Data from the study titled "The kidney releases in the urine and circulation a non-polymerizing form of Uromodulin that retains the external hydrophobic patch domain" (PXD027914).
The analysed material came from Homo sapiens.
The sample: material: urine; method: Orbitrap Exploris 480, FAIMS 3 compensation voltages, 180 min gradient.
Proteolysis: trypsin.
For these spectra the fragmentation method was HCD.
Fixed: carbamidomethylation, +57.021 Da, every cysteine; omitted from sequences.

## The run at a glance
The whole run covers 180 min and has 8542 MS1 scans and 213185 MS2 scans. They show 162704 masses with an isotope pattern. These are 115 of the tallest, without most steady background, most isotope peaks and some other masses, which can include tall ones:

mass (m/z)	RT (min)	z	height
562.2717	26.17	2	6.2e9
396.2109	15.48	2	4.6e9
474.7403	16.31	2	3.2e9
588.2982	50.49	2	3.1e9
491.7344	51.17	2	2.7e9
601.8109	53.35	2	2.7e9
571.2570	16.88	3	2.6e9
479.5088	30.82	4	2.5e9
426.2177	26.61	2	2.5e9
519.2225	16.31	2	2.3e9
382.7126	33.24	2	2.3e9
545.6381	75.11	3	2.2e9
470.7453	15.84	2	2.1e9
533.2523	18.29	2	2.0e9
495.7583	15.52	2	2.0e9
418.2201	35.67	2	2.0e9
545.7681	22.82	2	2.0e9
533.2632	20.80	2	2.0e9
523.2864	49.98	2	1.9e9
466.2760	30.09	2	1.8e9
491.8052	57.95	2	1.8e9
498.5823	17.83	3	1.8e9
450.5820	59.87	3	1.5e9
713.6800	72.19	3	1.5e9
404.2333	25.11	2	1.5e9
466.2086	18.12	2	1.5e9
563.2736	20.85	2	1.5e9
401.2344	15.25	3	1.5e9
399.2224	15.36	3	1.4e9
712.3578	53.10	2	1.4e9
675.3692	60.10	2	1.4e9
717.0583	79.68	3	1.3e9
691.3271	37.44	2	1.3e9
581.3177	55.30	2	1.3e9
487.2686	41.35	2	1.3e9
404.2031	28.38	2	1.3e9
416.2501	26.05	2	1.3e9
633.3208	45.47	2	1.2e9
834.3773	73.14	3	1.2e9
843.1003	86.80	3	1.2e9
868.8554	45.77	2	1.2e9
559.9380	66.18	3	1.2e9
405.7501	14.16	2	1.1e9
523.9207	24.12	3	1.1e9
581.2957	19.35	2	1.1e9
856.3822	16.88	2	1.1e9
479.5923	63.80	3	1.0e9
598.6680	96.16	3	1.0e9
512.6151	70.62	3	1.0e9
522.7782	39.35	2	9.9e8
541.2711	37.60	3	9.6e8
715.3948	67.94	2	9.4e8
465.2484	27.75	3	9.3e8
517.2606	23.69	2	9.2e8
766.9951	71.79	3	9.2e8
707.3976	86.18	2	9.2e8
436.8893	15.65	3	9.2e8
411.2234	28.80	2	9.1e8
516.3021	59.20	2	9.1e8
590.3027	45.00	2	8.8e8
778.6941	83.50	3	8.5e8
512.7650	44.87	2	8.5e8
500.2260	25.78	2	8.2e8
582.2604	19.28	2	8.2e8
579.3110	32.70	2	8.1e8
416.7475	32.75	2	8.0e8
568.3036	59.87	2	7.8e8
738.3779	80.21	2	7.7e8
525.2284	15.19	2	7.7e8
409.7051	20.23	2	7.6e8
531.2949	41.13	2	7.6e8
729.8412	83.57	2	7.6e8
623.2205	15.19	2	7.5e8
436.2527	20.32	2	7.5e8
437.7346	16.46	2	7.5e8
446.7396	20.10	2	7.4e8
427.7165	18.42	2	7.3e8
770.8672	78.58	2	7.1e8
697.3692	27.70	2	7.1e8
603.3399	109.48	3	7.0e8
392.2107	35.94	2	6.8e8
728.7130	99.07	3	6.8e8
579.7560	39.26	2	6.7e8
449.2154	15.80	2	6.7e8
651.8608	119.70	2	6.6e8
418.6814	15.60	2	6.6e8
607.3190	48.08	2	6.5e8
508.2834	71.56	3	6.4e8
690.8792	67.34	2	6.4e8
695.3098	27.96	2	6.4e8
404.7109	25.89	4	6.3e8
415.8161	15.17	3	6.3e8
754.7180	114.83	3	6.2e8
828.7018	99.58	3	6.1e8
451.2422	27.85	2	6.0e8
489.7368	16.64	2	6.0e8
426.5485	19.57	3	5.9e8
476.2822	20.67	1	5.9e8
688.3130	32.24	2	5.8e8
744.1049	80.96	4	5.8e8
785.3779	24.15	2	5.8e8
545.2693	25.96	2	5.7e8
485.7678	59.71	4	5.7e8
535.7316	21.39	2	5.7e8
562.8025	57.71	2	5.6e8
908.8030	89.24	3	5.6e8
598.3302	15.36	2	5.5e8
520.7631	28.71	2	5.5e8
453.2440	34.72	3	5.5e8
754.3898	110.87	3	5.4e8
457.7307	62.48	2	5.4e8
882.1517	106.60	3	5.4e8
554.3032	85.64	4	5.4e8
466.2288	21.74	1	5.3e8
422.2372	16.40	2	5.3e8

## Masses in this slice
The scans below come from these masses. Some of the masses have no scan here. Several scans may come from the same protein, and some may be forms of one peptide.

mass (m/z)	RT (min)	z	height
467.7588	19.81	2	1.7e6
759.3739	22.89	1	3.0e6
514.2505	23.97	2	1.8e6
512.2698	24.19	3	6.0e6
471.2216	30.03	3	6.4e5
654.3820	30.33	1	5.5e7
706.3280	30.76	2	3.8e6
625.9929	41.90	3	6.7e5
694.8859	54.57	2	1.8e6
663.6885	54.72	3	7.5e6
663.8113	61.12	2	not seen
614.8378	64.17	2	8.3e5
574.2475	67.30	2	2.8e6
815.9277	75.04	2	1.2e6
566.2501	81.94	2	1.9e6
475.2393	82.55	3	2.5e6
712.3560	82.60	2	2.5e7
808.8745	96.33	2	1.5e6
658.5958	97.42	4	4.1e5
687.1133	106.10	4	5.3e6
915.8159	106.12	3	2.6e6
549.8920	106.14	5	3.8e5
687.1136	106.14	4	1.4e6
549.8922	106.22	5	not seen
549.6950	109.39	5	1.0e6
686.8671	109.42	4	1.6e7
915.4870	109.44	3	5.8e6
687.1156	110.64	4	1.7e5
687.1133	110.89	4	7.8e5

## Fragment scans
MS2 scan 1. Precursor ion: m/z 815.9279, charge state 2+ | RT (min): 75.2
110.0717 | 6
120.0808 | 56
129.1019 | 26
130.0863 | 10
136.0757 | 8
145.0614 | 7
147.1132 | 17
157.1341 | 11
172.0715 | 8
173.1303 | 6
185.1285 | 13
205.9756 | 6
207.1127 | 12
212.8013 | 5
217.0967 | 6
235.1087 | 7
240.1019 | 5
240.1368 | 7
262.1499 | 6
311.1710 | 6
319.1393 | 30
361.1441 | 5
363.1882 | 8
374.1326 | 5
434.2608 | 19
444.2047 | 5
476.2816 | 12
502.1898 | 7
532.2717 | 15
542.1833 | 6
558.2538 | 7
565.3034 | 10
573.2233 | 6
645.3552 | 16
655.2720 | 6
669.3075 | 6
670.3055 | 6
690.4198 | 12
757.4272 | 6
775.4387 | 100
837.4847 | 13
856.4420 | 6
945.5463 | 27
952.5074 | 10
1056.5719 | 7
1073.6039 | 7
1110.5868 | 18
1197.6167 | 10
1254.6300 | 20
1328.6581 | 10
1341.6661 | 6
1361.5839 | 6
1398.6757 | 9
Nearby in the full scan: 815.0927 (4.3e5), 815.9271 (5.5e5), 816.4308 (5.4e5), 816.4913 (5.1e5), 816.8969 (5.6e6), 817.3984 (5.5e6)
Possible identities:
- LASGDNQGIPIMSSIK	0.99
Annotation: 775.4387: y7+, 945.5463: y9+, 129.1019: y1-H2O+, 434.2608: y4+, 147.1132: y1+, 185.1285: b2+, 157.1341: a2+, 565.3034: y5+, 130.0863: y1-NH3+, 558.2538: b6+, 1073.6039: y10+, 1056.5719: y10-NH3+, 757.4272: y7-H2O+, 311.1710: b4-H2O+, 374.1326: internal SGDN, 444.2047: b5+

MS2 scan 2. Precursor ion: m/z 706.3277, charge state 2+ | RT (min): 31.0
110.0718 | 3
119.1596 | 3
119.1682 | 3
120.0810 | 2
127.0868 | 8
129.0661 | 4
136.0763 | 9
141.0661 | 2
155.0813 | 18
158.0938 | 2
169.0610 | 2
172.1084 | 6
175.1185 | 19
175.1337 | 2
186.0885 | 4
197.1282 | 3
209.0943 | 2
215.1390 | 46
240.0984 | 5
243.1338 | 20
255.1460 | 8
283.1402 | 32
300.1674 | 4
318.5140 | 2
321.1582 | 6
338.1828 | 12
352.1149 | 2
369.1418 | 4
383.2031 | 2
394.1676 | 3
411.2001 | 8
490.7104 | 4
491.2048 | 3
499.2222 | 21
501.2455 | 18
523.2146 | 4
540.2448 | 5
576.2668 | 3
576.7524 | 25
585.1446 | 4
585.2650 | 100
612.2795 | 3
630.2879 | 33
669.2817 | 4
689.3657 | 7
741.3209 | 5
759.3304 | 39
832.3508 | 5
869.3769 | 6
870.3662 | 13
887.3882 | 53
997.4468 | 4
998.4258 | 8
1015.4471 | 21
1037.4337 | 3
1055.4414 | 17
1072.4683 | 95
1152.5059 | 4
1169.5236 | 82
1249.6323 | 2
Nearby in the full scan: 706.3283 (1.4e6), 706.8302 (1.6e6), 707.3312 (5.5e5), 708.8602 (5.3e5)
Possible identities:
- LEPGQQEEYYR	0.99
Annotation: 585.2650: y9++, 1072.4683: y8+, 1169.5236: y9+, 887.3882: y6+, 215.1390: a2+, 759.3304: y5+, 630.2879: y4+, 283.1402: internal PGQ, 576.7524: y9-NH3++, 1015.4471: y7+, 499.2222: y7-H2O++, 243.1338: b2+, 175.1185: y1+, 155.0813: internal PG, 501.2455: y3+, 1055.4414: y8-NH3+, 870.3662: y6-NH3+, 338.1828: y2+, 136.0763: immonium Y, 411.2001: internal PGQQ, 127.0868: internal PG-CO, 998.4258: y7-NH3+, 869.3769: y6-H2O+, 321.1582: y2-NH3+, 540.2448: internal PGQQE, 741.3209: y5-H2O+, 186.0885: internal GQ, 669.2817: internal PGQQEE, 612.2795: y4-H2O+, 158.0938: y1-NH3+

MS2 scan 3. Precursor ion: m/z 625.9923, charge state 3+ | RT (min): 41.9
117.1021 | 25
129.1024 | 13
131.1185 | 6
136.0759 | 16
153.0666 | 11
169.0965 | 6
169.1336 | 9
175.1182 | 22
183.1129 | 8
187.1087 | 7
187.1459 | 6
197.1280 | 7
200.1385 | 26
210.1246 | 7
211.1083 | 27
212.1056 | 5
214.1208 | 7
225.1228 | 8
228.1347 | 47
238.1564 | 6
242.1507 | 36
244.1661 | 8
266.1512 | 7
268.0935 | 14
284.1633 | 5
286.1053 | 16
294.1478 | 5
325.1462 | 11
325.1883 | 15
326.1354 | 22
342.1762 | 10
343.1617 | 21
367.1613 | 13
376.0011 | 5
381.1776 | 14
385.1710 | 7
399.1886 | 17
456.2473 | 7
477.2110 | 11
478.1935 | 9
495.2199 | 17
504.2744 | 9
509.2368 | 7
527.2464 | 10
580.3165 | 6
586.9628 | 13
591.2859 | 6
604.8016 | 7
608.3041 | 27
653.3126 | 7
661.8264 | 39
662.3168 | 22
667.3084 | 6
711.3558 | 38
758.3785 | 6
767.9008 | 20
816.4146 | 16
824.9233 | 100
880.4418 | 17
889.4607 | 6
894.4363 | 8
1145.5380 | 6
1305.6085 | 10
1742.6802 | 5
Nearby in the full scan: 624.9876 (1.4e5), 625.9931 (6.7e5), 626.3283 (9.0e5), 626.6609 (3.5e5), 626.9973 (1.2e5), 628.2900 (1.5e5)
Possible identities:
- VQNLVNNGYVRDETVR	0.90
Annotation: 824.9233: y14++, 228.1347: b2+, 661.8264: y11++, 711.3558: y12++, 211.1083: b2-NH3+, 200.1385: a2+, 175.1182: y1+, 767.9008: y13++, 880.4418: y15-NH3++, 136.0759: immonium Y, 816.4146: y14-NH3++, 325.1462: b3-NH3+, 342.1762: b3+, 1305.6085: y11-NH3+, 504.2744: y4+, 604.8016: y10++, 653.3126: y11-NH3++, 210.1246: b2-H2O+, 758.3785: y6-NH3+

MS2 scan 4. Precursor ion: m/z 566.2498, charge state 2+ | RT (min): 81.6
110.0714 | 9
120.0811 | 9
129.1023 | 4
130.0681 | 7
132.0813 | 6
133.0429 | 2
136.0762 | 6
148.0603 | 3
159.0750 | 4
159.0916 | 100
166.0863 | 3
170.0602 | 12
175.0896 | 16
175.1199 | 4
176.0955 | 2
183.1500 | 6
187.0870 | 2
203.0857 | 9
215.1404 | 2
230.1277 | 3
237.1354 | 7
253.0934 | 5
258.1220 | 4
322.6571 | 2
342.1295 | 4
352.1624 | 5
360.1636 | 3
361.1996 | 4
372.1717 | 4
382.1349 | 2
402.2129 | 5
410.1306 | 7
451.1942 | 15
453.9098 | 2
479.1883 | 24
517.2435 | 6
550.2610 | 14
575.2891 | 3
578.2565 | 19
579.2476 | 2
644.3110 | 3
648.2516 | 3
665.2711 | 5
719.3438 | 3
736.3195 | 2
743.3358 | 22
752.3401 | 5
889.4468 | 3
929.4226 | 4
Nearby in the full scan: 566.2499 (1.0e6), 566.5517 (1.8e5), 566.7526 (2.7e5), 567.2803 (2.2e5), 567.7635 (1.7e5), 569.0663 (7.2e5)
Possible identities:
- MAWPEDHVF	0.98
Annotation: 159.0916: immonium W, 479.1883: internal PEDH, 743.3358: y6+, 578.2565: internal PEDHV, 175.0896: a2+, 120.0811: immonium F, 110.0714: immonium H, 203.0857: b2+, 237.1354: internal HV, 517.2435: y4+, 402.2129: y3+, 253.0934: internal DH, 352.1624: internal DHV, 342.1295: internal PED, 929.4226: y7+, 258.1220: internal AW, 372.1717: y6++, 166.0863: y1+, 230.1277: internal AW-CO, 382.1349: internal EDH

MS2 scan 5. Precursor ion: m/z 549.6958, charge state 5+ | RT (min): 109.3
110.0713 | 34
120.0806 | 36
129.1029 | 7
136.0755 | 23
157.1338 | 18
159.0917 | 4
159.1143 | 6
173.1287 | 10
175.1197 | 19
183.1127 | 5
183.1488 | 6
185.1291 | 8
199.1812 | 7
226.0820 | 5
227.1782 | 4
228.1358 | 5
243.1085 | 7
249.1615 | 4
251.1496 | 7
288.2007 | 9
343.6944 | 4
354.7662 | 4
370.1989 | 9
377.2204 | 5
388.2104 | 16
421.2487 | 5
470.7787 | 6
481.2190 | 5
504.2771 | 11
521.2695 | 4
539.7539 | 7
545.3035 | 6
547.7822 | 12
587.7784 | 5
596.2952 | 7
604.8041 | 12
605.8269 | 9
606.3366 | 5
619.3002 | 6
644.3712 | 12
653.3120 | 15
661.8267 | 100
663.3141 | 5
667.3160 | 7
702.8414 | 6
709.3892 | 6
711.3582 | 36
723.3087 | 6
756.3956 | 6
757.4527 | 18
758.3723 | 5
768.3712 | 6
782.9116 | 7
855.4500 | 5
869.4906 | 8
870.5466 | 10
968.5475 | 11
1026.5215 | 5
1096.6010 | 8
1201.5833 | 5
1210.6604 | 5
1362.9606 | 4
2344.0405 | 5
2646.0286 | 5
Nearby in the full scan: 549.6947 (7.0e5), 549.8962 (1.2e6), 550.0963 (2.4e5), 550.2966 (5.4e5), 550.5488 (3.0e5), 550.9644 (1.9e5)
Against scan 3, this peptide measures about 868.49 Da heavier. Recurring here: scan 3's y1+, y4+, y10++, y11++ and y12++. Moved by the same mass: scan 3's b2+ to 1096.6010 (b10+ here), b3+ to 1210.6604 (b11+ here).
Possible identities:
- LAGYLHTLVQNLVNNGYVRDETVR	0.99
Annotation: 661.8267: y11++, 711.3582: y12++, 110.0713: immonium H, 136.0755: immonium Y, 175.1197: y1+, 157.1338: a2+, 388.2104: y6++, 653.3120: y11-NH3++, 604.8041: y10++, 547.7822: y9++, 968.5475: b9+, 504.2771: y4+, 605.8269: b11++, 185.1291: b2+, 869.4906: b8+, 1096.6010: b10+, 243.1085: internal QN, 596.2952: y10-NH3++, 251.1496: internal LH, 702.8414: y12-NH3++, 709.3892: b19+++, 756.3956: b7+, 619.3002: y5+, 1210.6604: b11+, 758.3723: y6-NH3+, 228.1358: internal VQ

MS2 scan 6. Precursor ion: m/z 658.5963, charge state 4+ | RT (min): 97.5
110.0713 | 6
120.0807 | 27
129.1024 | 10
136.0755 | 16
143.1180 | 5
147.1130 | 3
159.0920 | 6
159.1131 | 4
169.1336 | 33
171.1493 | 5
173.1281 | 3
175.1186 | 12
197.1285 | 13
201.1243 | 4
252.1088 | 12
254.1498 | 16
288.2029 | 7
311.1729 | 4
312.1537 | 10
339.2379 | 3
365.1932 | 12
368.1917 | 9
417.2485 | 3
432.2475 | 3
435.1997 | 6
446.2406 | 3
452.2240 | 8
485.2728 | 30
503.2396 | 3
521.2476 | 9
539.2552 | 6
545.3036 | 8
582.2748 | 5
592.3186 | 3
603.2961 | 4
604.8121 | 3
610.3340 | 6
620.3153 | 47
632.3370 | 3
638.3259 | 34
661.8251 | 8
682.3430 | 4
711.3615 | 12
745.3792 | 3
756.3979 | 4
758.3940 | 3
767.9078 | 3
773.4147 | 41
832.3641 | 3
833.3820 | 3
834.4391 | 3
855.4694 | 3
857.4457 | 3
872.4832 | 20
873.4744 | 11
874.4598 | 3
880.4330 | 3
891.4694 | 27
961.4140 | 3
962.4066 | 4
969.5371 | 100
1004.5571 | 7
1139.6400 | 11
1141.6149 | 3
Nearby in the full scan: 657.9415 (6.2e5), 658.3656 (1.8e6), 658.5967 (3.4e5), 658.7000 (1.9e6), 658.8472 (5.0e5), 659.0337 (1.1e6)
Relative to scan 5, the neutral mass is about 113.09 Da lighter. Shared peaks include scan 5's y1+, y10++, y11++ and y12++. Moved by the same mass: that scan's b8+ to 756.3979 (b7+ here), b9+ to 855.4694 (b8+ here).
Possible identities:
- AGYLHTLVQNLVNNGYVRDETVR	0.90
Annotation: 136.0755: immonium Y, 175.1186: y1+, 711.3615: y12++, 661.8251: y11++, 110.0713: immonium H, 756.3979: b7+, 855.4694: b8+, 874.4598: y7+, 604.8121: y10++, 758.3940: y6-NH3+, 857.4457: y7-NH3+, 880.4330: y15-NH3++, 767.9078: y13++

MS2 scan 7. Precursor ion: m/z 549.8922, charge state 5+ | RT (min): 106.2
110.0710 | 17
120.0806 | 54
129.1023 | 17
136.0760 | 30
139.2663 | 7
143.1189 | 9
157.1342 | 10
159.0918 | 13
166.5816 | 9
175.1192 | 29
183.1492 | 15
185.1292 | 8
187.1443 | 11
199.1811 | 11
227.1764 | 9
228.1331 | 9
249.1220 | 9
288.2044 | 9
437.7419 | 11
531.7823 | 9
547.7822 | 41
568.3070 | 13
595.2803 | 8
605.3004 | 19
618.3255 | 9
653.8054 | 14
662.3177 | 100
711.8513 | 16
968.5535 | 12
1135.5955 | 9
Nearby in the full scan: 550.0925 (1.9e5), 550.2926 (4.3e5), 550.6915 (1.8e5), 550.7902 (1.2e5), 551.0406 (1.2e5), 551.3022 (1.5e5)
Against scan 5, this peptide measures about 0.98 Da heavier. The peaks in common include scan 5's b2+, b9+, y1+ and y9++. Moved by the same mass, divided by the ion's charge: that scan's y10++ to 605.3004, y11++ to 662.3177, y12++ to 711.8513.
Possible identities:
- LAGYLHTLVQNLVNN[Deamidated]GYVRDETVR	0.90
Annotation: 662.3177: y11++, 547.7822: y9++, 136.0760: immonium Y, 175.1192: y1+, 605.3004: y10++, 110.0710: immonium H, 711.8513: y12++, 653.8054: y11-NH3++, 968.5535: b9+, 437.7419: y7++, 157.1342: a2+, 228.1331: internal VQ, 185.1292: b2+

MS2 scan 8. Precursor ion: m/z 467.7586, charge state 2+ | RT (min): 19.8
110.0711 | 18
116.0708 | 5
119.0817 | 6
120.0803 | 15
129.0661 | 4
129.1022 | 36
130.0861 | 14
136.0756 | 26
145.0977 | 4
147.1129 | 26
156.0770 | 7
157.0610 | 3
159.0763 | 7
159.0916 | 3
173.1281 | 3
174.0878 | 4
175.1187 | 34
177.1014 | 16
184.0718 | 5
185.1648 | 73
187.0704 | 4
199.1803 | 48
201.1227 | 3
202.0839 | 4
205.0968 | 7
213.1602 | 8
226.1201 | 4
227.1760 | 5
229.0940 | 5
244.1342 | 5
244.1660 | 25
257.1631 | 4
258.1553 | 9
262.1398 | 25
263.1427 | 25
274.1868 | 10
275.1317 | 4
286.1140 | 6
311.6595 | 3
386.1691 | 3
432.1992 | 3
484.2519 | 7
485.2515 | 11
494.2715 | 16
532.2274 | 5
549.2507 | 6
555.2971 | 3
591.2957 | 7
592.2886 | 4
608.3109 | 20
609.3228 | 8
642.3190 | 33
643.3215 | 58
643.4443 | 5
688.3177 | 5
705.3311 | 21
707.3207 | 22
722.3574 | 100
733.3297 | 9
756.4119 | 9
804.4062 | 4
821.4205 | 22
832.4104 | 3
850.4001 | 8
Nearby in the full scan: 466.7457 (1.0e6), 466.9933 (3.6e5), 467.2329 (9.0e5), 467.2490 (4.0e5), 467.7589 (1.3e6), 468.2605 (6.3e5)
Possible identities:
- LVNNGYVR	0.99
Annotation: 722.3574: y6+, 185.1648: a2+, 643.3215: b6-H2O+, 175.1187: y1+, 136.0756: immonium Y, 821.4205: y7+, 705.3311: y6-NH3+, 608.3109: y5+, 494.2715: y4+, 274.1868: y2+, 213.1602: b2+, 286.1140: internal NNG, 229.0940: internal NN, 804.4062: y7-NH3+, 257.1631: y2-NH3+

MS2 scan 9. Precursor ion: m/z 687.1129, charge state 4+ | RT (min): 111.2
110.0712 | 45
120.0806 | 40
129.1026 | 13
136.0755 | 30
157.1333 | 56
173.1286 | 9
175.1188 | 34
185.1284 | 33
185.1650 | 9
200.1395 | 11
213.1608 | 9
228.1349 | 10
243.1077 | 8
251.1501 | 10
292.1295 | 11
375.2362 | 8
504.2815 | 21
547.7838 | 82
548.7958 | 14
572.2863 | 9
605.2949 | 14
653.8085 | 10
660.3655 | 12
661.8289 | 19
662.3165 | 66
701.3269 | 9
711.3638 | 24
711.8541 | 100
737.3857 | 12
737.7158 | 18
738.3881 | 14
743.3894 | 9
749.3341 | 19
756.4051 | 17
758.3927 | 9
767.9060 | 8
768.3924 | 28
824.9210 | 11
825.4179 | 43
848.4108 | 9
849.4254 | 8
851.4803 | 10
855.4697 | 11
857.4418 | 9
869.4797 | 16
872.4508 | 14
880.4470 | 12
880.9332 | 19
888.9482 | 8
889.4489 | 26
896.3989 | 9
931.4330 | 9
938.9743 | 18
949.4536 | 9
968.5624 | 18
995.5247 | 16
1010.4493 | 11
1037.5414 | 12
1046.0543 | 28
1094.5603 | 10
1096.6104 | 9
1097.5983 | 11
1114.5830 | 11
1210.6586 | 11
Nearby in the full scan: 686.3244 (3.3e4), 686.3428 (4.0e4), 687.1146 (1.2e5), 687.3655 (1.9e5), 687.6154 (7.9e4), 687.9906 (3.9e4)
Same neutral mass as scan 7, at another charge, but 5 min later. The peaks in common include that scan's b2+, b9+, y1+, y9++, y10++, y11++ and y12++.
Possible identities:
- LAGYLHTLVQNLVNN[Deamidated]GYVRDETVR	0.98
Annotation: 711.8541: y12++, 547.7838: y9++, 662.3165: y11++, 157.1333: a2+, 110.0712: immonium H, 825.4179: y14++, 175.1188: y1+, 185.1284: b2+, 136.0755: immonium Y, 768.3924: y13++, 1046.0543: y18++, 889.4489: y15++, 504.2815: y4+, 880.9332: y15-NH3++, 938.9743: y16++, 968.5624: b9+, 756.4051: b7+, 995.5247: y17++, 869.4797: b8+, 605.2949: y10++, 738.3881: b7-H2O+, 1037.5414: y8+, 880.4470: y15-H2O++, 1210.6586: b11+, 1114.5830: y19++, 292.1295: internal AGY, 200.1395: internal VQ-CO, 251.1501: internal LH, 228.1349: internal VQ, 851.4803: b8-H2O+, 1094.5603: y9+, 653.8085: y11-NH3++, 185.1650: internal LV-CO, 1096.6104: b10+, 758.3927: y6-NH3+, 857.4418: y7-NH3+, 213.1608: internal LV, 743.3894: y19+++, 243.1077: internal QN, 375.2362: y3+

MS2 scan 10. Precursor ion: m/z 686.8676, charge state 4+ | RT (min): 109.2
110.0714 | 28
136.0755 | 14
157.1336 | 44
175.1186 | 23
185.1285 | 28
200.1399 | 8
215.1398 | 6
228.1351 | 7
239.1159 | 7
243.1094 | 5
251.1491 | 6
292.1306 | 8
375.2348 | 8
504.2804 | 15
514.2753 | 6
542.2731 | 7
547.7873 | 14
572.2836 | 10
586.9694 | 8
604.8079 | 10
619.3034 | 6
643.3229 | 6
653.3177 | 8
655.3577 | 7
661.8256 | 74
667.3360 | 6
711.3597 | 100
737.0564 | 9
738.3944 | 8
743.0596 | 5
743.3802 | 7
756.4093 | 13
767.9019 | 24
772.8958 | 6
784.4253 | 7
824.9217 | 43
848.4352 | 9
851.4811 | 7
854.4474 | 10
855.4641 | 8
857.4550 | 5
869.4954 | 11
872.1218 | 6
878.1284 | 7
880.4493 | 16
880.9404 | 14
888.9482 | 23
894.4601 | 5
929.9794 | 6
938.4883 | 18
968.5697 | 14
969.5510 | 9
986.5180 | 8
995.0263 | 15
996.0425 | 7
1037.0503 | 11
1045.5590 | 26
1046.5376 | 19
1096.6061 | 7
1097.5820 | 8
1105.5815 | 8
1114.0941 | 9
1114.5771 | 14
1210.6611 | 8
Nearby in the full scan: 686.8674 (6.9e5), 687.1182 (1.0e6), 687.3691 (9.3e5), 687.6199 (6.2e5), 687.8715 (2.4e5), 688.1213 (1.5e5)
Same neutral mass as scan 5, in a different charge state and at about the same time. Recurring here: scan 5's b11+, y1+, y4+, y5+, y9++, y10++, y11++ and y12++.
Possible identities:
- LAGYLHTLVQNLVNNGYVRDETVR	0.99
Annotation: 711.3597: y12++, 661.8256: y11++, 157.1336: a2+, 824.9217: y14++, 110.0714: immonium H, 185.1285: b2+, 1045.5590: y18++, 767.9019: y13++, 175.1186: y1+, 888.9482: y15++, 938.4883: y16++, 880.4493: y15-NH3++, 504.2804: y4+, 995.0263: y17++, 136.0755: immonium Y, 968.5697: b9+, 547.7873: y9++, 756.4093: b7+, 1037.0503: y18-NH3++, 869.4954: b8+, 854.4474: b16++, 604.8079: y10++, 1114.0941: y19++, 1105.5815: y19-NH3++, 986.5180: y17-NH3++, 653.3177: y11-NH3++, 738.3944: b7-H2O+, 200.1399: internal VQ-CO, 1210.6611: b11+, 292.1306: internal AGY, 375.2348: y3+, 851.4811: b8-H2O+, 228.1351: internal VQ, 655.3577: b6+, 239.1159: internal HT, 1096.6061: b10+, 251.1491: internal LH, 929.9794: y16-NH3++, 215.1398: internal TL, 619.3034: y5+, 743.0596: y19+++, 243.1094: internal QN, 857.4550: b23+++

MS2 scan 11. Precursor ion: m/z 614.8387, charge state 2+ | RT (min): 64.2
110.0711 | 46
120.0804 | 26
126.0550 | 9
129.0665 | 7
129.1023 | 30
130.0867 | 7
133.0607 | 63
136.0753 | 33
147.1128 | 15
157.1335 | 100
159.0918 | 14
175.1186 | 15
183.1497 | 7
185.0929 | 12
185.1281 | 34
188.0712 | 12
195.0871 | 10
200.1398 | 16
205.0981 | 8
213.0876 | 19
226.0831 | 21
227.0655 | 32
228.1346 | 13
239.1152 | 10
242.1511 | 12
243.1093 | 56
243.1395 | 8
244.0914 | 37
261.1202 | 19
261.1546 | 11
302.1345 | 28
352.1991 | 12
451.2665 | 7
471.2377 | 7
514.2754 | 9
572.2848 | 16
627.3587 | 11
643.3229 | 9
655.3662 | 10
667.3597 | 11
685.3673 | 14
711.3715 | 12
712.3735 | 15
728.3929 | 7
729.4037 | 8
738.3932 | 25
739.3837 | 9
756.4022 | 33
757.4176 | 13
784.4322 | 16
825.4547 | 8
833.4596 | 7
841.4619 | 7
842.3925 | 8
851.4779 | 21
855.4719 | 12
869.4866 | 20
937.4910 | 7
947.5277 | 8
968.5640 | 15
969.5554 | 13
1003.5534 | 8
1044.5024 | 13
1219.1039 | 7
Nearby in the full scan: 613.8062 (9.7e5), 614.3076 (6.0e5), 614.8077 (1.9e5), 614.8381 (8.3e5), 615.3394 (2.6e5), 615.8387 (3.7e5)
Compared with scan 10, the neutral mass is about 1515.78 Da lighter. The peaks in common include that scan's b2+, b6+, b7+, b8+ and b9+.
Possible identities:
- LAGYLHTLVQN	0.99
Annotation: 157.1335: a2+, 133.0607: y1+, 243.1093: y2-H2O+, 110.0711: immonium H, 244.0914: y2-NH3+, 185.1281: b2+, 756.4022: b7+, 136.0753: immonium Y, 738.3932: b7-H2O+, 851.4779: b8-H2O+, 869.4866: b8+, 261.1202: y2+, 200.1398: internal VQ-CO, 968.5640: b9+, 228.1346: internal VQ, 352.1991: internal LHT, 242.1511: b3+, 711.3715: y6+, 627.3587: a6+, 655.3662: b6+, 239.1152: internal HT, 129.0665: internal AG, 451.2665: internal HTLV, 471.2377: internal GYLH

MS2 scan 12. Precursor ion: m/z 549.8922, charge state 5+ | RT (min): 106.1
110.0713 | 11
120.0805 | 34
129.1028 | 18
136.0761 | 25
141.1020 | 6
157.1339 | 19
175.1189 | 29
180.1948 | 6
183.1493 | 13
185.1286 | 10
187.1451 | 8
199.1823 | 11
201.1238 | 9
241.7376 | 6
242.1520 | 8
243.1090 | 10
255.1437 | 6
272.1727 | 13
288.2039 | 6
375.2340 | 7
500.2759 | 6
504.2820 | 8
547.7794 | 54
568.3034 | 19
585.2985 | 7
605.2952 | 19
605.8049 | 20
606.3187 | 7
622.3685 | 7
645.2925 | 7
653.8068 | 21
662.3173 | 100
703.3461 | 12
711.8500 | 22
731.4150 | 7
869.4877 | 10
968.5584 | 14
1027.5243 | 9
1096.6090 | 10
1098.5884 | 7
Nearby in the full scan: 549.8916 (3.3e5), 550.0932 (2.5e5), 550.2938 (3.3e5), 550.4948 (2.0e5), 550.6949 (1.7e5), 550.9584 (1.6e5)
Same precursor as scan 7 and at about the same time. The peaks in common include scan 7's b2+, b9+, y1+, y9++, y10++, y11++ and y12++.
Possible identities:
- LAGYLHTLVQNLVNN[Deamidated]GYVRDETVR	0.98
Annotation: 662.3173: y11++, 547.7794: y9++, 175.1189: y1+, 136.0761: immonium Y, 711.8500: y12++, 653.8068: y11-NH3++, 605.2952: y10++, 157.1339: a2+, 968.5584: b9+, 703.3461: y12-NH3++, 110.0713: immonium H, 185.1286: b2+, 869.4877: b8+, 1096.6090: b10+, 243.1090: internal QN, 201.1238: internal TV, 504.2820: y4+, 242.1520: b3+, 375.2340: y3+

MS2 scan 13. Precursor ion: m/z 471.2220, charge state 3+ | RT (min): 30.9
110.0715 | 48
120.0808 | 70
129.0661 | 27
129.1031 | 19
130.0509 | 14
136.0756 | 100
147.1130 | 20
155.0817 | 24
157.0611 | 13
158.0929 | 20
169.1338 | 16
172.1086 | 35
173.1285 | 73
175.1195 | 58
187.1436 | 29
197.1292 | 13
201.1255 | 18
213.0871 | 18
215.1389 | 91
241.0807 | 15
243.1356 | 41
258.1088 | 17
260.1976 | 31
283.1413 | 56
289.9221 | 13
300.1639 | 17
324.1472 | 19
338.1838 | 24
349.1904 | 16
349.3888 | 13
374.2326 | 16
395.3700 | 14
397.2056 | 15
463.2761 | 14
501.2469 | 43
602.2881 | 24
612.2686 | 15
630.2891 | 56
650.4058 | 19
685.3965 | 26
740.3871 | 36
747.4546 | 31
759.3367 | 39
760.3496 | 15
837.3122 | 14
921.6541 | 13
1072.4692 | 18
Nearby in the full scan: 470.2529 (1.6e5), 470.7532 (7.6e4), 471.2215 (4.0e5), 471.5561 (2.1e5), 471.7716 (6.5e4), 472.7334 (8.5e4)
Same neutral mass as scan 2, in a different charge state and at about the same time. Recurring here: scan 2's b2+, y1+, y2+, y3+, y4+, y5+ and y8+.
Possible identities:
- LEPGQQEEYYR	0.99
Annotation: 136.0756: immonium Y, 215.1389: a2+, 175.1195: y1+, 283.1413: internal PGQ, 630.2891: y4+, 501.2469: y3+, 243.1356: b2+, 759.3367: y5+, 338.1838: y2+, 158.0929: y1-NH3+, 1072.4692: y8+, 397.2056: b4+

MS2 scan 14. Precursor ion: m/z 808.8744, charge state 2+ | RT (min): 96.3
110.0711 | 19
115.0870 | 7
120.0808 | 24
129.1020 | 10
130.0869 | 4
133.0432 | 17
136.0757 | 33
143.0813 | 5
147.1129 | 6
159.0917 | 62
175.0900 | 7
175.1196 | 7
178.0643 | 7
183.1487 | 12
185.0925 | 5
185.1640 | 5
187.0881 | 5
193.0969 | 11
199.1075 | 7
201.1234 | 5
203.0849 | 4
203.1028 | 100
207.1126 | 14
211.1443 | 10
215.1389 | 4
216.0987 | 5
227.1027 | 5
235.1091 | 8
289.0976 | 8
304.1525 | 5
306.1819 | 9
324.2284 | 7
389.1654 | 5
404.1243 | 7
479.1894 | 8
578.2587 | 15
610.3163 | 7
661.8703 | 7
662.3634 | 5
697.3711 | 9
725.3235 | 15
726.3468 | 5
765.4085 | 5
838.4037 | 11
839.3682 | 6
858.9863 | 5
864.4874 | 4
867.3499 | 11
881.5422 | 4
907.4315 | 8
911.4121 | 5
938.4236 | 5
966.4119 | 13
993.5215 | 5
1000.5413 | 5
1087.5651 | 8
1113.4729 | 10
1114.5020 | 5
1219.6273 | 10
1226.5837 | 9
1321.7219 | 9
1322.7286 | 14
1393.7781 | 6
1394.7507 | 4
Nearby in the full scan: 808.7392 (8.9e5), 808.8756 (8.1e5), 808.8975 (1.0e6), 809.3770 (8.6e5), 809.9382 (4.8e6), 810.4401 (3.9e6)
Possible identities:
- MAWPEDHVFISTPS	0.99
Annotation: 203.1028: y2+, 159.0917: immonium W, 120.0808: immonium F, 110.0711: immonium H, 725.3235: internal PEDHVF, 578.2587: internal PEDHV, 966.4119: b8+, 867.3499: b7+, 1113.4729: b9+, 1226.5837: b10+, 479.1894: internal PEDH, 175.0900: a2+, 938.4236: a8+, 389.1654: b3+, 304.1525: y3+, 185.0925: y2-H2O+, 203.0849: b2+

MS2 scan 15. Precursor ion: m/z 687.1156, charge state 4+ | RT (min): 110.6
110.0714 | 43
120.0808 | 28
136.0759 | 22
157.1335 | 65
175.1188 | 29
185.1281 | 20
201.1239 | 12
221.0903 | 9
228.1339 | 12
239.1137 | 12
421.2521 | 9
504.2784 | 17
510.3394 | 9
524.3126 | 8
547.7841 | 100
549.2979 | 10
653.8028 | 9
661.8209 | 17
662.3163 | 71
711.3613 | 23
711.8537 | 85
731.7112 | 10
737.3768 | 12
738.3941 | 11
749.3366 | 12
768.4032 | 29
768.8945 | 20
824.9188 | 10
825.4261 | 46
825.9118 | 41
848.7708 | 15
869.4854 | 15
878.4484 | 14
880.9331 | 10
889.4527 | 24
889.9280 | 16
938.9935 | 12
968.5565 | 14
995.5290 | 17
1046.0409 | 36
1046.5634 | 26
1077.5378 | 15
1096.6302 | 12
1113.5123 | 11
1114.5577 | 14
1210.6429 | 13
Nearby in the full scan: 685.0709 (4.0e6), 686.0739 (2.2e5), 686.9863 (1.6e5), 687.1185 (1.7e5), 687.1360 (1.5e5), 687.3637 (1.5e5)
The same neutral mass as scan 7, at another charge, but 4 min later. Recurring here: scan 7's b2+, b9+, y1+, y9++, y11++ and y12++.
Possible identities:
- LAGYLHTLVQNLVNN[Deamidated]GYVRDETVR	0.95
Annotation: 547.7841: y9++, 711.8537: y12++, 662.3163: y11++, 157.1335: a2+, 825.4261: y14++, 110.0714: immonium H, 1046.0409: y18++, 768.4032: y13++, 175.1188: y1+, 889.4527: y15++, 136.0759: immonium Y, 185.1281: b2+, 504.2784: y4+, 995.5290: y17++, 869.4854: b8+, 1077.5378: y9-NH3+, 968.5565: b9+, 1114.5577: y19++, 1210.6429: b11+, 228.1339: internal VQ, 1096.6302: b10+, 201.1239: internal TV, 239.1137: internal HT, 938.9935: y16++, 738.3941: b7-H2O+, 880.9331: y15-NH3++, 653.8028: y11-NH3++, 221.0903: internal GY

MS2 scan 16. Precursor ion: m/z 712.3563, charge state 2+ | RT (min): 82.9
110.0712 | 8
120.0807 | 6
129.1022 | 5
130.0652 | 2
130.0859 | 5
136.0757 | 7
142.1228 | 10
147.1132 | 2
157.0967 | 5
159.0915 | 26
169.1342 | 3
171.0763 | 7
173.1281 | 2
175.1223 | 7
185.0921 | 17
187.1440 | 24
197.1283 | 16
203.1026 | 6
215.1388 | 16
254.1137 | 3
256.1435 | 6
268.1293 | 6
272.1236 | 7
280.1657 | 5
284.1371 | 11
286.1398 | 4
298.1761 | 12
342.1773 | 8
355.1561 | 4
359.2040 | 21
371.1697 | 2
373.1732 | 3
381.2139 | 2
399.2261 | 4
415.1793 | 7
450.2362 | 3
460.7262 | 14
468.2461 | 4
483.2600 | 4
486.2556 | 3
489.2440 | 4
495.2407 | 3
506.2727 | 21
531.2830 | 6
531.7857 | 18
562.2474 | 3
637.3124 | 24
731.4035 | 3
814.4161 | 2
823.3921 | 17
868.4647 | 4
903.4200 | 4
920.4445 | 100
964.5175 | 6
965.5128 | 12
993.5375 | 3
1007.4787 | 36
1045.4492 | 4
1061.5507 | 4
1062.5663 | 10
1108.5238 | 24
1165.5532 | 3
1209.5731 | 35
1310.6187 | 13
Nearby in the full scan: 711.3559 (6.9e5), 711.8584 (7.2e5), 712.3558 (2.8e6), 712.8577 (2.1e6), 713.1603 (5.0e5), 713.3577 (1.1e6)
Possible identities:
- ITTTSPWMFPSR	0.99
Annotation: 920.4445: y7+, 1007.4787: y8+, 1209.5731: y10+, 159.0915: immonium W, 187.1440: a2+, 1108.5238: y9+, 637.3124: y5+, 506.2727: y4+, 359.2040: y3+, 823.3921: y6+, 185.0921: internal SP, 197.1283: b2-H2O+, 215.1388: b2+, 460.7262: y7++, 1310.6187: y11+, 298.1761: b3-H2O+, 284.1371: internal PW, 342.1773: y3-NH3+, 415.1793: internal PWM, 268.1293: internal TSP-H2O, 120.0807: immonium F, 203.1026: internal TT, 256.1435: internal PW-CO, 157.0967: internal SP-CO, 903.4200: y7-NH3+, 286.1398: internal TSP, 399.2261: b4-H2O+, 489.2440: y4-NH3+, 562.2474: internal PWMF, 486.2556: b5-H2O+, 495.2407: y8-H2O++, 371.1697: internal SPW

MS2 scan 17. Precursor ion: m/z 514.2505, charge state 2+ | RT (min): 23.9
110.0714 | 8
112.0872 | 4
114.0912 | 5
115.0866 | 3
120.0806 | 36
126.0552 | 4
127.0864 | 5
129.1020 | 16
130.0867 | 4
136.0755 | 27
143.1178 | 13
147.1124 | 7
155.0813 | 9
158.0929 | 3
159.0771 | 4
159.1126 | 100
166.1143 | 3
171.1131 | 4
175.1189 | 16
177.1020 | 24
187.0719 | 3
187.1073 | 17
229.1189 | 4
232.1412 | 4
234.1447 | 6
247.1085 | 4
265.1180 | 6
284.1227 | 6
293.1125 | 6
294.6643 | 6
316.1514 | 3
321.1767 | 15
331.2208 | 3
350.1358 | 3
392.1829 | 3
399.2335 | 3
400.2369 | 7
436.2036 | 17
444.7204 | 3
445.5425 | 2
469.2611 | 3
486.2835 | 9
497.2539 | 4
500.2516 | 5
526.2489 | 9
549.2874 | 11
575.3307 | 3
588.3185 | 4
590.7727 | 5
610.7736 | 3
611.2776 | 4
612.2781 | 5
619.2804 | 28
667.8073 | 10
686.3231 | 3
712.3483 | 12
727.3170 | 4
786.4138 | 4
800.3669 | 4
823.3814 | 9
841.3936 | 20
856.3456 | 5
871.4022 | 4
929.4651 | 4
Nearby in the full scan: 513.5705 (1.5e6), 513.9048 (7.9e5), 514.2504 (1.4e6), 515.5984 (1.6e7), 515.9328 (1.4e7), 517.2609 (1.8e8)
Possible identities:
- SVEYLDSSK	0.99
Annotation: 159.1126: a2+, 136.0755: immonium Y, 841.3936: y7+, 187.1073: b2+, 436.2036: y4+, 129.1020: y1-H2O+, 321.1767: y3+, 712.3483: y6+, 549.2874: y5+, 823.3814: y7-H2O+, 147.1124: y1+, 265.1180: internal EY-CO, 234.1447: y2+, 293.1125: internal EY, 229.1189: internal VE, 130.0867: y1-NH3+, 316.1514: b3+, 392.1829: internal VEY

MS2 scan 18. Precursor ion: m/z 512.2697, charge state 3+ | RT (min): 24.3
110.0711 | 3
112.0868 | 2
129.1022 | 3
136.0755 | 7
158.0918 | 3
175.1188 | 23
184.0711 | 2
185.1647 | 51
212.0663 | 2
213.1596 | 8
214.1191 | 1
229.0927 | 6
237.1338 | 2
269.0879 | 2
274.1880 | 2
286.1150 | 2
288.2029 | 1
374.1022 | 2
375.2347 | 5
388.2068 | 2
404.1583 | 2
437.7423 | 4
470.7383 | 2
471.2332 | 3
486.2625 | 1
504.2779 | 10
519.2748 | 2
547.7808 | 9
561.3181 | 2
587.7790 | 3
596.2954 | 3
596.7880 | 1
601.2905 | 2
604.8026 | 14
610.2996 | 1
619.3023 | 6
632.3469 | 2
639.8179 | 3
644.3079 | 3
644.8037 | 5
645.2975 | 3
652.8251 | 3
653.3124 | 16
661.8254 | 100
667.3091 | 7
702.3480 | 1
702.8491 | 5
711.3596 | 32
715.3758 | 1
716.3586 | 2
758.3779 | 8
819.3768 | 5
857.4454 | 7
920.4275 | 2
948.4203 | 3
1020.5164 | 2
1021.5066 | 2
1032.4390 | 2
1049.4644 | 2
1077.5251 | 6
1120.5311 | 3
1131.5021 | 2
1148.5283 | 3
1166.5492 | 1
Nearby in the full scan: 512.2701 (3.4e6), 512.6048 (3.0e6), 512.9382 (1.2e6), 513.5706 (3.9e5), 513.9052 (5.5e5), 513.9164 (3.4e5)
Against scan 3, this peptide measures about 341.17 Da lighter. Shared peaks include scan 3's y1+, y4+, y10++, y11++ and y12++.
Possible identities:
- LVNNGYVRDETVR	0.99
Annotation: 661.8254: y11++, 185.1647: a2+, 711.3596: y12++, 175.1188: y1+, 653.3124: y11-NH3++, 604.8026: y10++, 504.2779: y4+, 547.7808: y9++, 213.1596: b2+, 758.3779: y6-NH3+, 136.0755: immonium Y, 857.4454: y7-NH3+, 619.3023: y5+, 1077.5251: y9-NH3+, 229.0927: internal NN, 702.8491: y12-NH3++, 375.2347: y3+, 437.7423: y7++, 158.0918: y1-NH3+, 652.8251: y11-H2O++, 596.2954: y10-NH3++, 644.3079: b6-NH3+, 286.1150: internal NNG, 519.2748: y8++, 1020.5164: y8-NH3+, 112.0868: immonium R-NH3, 274.1880: y2+, 388.2068: y6++, 601.2905: y5-H2O+, 702.3480: y12-H2O++, 214.1191: internal VN, 486.2625: y4-H2O+

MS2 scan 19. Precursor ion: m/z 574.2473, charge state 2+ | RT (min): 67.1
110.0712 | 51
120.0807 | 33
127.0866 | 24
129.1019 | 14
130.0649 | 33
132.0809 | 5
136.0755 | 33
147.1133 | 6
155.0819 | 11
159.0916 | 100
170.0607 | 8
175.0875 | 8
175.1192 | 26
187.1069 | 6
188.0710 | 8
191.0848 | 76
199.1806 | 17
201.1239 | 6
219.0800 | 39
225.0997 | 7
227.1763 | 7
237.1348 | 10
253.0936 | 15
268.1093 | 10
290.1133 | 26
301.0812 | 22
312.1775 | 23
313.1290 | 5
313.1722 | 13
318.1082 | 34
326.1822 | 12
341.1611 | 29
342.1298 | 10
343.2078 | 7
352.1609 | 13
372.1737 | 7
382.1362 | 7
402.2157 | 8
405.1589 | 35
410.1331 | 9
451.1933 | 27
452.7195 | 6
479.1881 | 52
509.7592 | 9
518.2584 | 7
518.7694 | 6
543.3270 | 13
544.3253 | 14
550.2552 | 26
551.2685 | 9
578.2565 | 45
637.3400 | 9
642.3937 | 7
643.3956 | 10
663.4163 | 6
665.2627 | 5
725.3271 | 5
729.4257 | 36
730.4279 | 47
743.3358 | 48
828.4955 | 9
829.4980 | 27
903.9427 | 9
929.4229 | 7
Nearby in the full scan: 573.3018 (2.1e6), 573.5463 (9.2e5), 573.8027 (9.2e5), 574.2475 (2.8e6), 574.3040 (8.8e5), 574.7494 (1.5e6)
Possible identities: unknown

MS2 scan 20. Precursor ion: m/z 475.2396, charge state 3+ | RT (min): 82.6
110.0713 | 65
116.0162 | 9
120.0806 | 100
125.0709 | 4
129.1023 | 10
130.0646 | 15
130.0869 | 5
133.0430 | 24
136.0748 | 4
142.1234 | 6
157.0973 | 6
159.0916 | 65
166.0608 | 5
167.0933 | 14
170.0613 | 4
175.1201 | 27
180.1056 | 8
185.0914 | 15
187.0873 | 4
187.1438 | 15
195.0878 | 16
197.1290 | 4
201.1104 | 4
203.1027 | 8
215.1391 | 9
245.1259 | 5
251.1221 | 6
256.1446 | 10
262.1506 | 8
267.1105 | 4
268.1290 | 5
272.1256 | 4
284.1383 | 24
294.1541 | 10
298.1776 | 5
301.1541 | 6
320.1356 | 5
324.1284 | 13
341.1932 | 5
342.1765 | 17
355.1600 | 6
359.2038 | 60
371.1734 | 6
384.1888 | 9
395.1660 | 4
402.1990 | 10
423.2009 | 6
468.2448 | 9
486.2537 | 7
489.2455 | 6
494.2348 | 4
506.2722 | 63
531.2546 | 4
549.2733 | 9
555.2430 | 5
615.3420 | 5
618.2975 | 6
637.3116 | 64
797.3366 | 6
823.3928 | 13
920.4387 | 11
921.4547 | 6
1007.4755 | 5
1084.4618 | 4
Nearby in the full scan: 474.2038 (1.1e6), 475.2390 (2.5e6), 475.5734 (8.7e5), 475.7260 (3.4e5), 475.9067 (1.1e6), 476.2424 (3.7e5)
Same neutral mass as scan 16, at another charge and at about the same time. Shared peaks include that scan's b2+, y3+, y4+, y5+, y6+, y7+ and y8+.
Possible identities:
- ITTTSPWMFPSR	0.99
Annotation: 120.0806: immonium F, 159.0916: immonium W, 637.3116: y5+, 506.2722: y4+, 359.2038: y3+, 175.1201: y1+, 284.1383: internal PW, 342.1765: y3-NH3+, 187.1438: a2+, 185.0914: internal SP, 823.3928: y6+, 920.4387: y7+, 256.1446: internal PW-CO, 215.1391: b2+, 180.1056: y3++, 203.1027: internal TT, 262.1506: y2+, 486.2537: b5-H2O+, 489.2455: y4-NH3+, 371.1734: internal SPW, 157.0973: internal SP-CO, 341.1932: y3-H2O+, 245.1259: y2-NH3+, 298.1776: b3-H2O+, 1007.4755: y8+, 197.1290: b2-H2O+

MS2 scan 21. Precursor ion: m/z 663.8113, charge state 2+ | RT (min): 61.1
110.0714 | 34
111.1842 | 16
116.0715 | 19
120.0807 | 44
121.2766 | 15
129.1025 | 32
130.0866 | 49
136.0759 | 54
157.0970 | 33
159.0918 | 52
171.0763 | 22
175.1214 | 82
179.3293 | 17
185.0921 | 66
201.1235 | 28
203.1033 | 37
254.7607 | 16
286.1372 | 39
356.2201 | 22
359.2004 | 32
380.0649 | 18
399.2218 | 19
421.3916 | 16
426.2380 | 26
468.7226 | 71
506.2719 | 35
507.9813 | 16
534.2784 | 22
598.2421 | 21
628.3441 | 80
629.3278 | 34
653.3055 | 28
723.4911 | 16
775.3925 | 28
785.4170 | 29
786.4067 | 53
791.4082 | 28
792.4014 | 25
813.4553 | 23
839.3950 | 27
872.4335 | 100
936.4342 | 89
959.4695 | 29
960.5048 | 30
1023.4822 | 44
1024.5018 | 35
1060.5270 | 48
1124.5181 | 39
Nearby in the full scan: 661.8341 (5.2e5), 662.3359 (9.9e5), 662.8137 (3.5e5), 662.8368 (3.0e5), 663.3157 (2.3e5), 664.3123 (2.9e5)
Against scan 20, the neutral mass is about 97.09 Da lighter. Shared peaks include scan 20's y1+, y3+ and y4+.
Possible identities:
- TTTSPWM[Oxidation]FPSR	0.98
Annotation: 936.4342: y7+, 175.1214: y1+, 468.7226: y7++, 185.0921: b2-H2O+, 159.0918: immonium W, 1060.5270: y9-CH4SO+, 1023.4822: y8+, 120.0807: immonium F, 1124.5181: y9+, 286.1372: b3-H2O+, 203.1033: b2+, 506.2719: y4+, 359.2004: y3+, 959.4695: y8-CH4SO+, 653.3055: y5+, 775.3925: y6-CH4SO+, 839.3950: y6+

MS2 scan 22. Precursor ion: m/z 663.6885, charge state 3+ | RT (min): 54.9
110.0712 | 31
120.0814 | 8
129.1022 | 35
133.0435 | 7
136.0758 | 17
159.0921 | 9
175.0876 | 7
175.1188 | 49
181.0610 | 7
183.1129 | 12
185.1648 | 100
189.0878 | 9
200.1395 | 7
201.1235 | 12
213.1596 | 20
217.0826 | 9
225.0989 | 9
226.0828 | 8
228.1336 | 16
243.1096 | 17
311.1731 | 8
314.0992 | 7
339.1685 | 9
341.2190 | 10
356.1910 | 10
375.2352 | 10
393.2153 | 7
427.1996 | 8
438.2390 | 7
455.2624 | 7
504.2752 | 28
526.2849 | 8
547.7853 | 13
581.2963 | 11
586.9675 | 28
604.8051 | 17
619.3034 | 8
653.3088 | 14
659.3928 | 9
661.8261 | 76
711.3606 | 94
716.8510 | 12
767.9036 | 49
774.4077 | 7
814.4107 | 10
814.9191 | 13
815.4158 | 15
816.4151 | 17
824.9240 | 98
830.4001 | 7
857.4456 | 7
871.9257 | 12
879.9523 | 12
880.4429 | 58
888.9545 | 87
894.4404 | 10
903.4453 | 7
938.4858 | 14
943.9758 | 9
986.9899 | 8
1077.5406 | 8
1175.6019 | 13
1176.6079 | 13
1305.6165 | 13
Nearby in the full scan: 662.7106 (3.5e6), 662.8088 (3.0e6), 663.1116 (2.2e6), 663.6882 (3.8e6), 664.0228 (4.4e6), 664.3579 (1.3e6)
Against scan 3, this peptide measures about 113.09 Da heavier. Shared peaks include scan 3's y1+, y4+, y10++, y11++, y12++, y13++ and y14++. Shifted by that mass: scan 3's b2+ to 341.2190 (b3+ here), b3+ to 455.2624 (b4+ here).
Possible identities:
- LVQNLVNNGYVRDETVR	0.99
Annotation: 185.1648: a2+, 824.9240: y14++, 711.3606: y12++, 888.9545: y15++, 661.8261: y11++, 880.4429: y15-NH3++, 767.9036: y13++, 175.1188: y1+, 504.2752: y4+, 213.1596: b2+, 136.0758: immonium Y, 243.1096: internal QN, 816.4151: y14-NH3++, 604.8051: y10++, 228.1336: internal VQ, 938.4858: y16++, 653.3088: y11-NH3++, 547.7853: y9++, 1305.6165: y11-NH3+, 201.1235: internal TV, 879.9523: y15-H2O++, 183.1129: internal TV-H2O, 356.1910: internal QNL, 375.2352: y3+, 341.2190: b3+, 1077.5406: y9-NH3+, 619.3034: y5+, 438.2390: b4-NH3+, 200.1395: internal VQ-CO, 857.4456: y7-NH3+, 455.2624: b4+

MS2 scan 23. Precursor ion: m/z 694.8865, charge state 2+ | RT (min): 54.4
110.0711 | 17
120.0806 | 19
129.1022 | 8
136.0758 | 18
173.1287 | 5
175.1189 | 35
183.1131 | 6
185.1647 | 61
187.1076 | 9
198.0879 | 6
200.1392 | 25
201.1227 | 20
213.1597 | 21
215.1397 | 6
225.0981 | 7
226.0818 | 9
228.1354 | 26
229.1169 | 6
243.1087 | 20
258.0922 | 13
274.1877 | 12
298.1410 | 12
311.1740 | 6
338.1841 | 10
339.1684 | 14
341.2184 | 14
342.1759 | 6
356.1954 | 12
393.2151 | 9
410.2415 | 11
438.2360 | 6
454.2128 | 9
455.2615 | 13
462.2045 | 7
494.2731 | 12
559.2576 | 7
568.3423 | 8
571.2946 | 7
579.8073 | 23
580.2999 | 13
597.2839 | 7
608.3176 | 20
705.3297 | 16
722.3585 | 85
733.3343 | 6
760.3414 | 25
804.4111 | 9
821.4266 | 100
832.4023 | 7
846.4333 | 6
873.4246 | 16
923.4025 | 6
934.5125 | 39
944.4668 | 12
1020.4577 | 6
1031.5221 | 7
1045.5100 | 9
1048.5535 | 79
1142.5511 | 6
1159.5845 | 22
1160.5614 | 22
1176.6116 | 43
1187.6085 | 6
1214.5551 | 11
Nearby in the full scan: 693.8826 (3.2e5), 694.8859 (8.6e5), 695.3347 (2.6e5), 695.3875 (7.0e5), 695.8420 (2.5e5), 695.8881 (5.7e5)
Compared with scan 8, the neutral mass is about 454.26 Da heavier. The peaks in common include scan 8's b2+, y1+, y2+, y4+, y5+, y6+ and y7+.
Possible identities:
- LVQNLVNNGYVR	0.99
Annotation: 821.4266: y7+, 722.3585: y6+, 1048.5535: y9+, 185.1647: a2+, 1176.6116: y10+, 934.5125: y8+, 175.1189: y1+, 228.1354: internal VQ, 200.1392: internal VQ-CO, 1159.5845: y10-NH3+, 213.1597: b2+, 243.1087: internal QN, 608.3176: y5+, 136.0758: immonium Y, 705.3297: y6-NH3+, 341.2184: b3+, 580.2999: y10-NH3++, 455.2615: b4+, 274.1877: y2+, 356.1954: internal QNL, 494.2731: y4+, 568.3423: b5+, 1031.5221: y9-NH3+, 438.2360: b4-NH3+, 342.1759: internal VQN

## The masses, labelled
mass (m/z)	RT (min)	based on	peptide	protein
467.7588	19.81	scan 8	LVNNGYVR	LCAT
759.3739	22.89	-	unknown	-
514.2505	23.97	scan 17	SVEYLDSSK	LCAT
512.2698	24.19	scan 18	LVNNGYVRDETVR	LCAT
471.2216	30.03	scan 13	LEPGQQEEYYR	LCAT
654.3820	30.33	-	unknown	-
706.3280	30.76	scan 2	LEPGQQEEYYR	LCAT
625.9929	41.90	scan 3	VQNLVNNGYVRDETVR	LCAT
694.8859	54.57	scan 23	LVQNLVNNGYVR	LCAT
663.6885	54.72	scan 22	LVQNLVNNGYVRDETVR	LCAT
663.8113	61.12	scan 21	TTTSPWM[Oxidation]FPSR	LCAT
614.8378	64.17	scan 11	LAGYLHTLVQN	LCAT
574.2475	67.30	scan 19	unknown	-
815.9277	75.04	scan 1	LASGDNQGIPIMSSIK	LCAT
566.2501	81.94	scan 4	MAWPEDHVF	LCAT
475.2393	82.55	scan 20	ITTTSPWMFPSR	LCAT
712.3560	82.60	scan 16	ITTTSPWMFPSR	LCAT
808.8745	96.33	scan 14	MAWPEDHVFISTPS	LCAT
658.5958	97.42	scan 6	AGYLHTLVQNLVNNGYVRDETVR	LCAT
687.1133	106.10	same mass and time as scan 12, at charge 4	LAGYLHTLVQNLVNN[Deamidated]GYVRDETVR	LCAT
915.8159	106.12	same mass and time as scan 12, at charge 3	LAGYLHTLVQNLVNN[Deamidated]GYVRDETVR	LCAT
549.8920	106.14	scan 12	LAGYLHTLVQNLVNN[Deamidated]GYVRDETVR	LCAT
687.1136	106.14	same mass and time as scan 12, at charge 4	LAGYLHTLVQNLVNN[Deamidated]GYVRDETVR	LCAT
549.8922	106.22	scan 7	LAGYLHTLVQNLVNN[Deamidated]GYVRDETVR	LCAT
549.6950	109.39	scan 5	LAGYLHTLVQNLVNNGYVRDETVR	LCAT
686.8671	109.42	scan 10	LAGYLHTLVQNLVNNGYVRDETVR	LCAT
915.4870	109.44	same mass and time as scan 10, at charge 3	LAGYLHTLVQNLVNNGYVRDETVR	LCAT
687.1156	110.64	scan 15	LAGYLHTLVQNLVNN[Deamidated]GYVRDETVR	LCAT
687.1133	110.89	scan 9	LAGYLHTLVQNLVNN[Deamidated]GYVRDETVR	LCAT

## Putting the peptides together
- Scans 1, 2, 3, 4, 5, 6, 7, 8, 9, 10, 11, 12, 13, 14, 15, 16, 17, 18, 20, 21, 22 and 23: 15 peptides of Phosphatidylcholine-sterol acyltransferase (LCAT, P04180). These scans cover residues 132-164, 172-182, 247-262 and 269-294 of its 440 residues.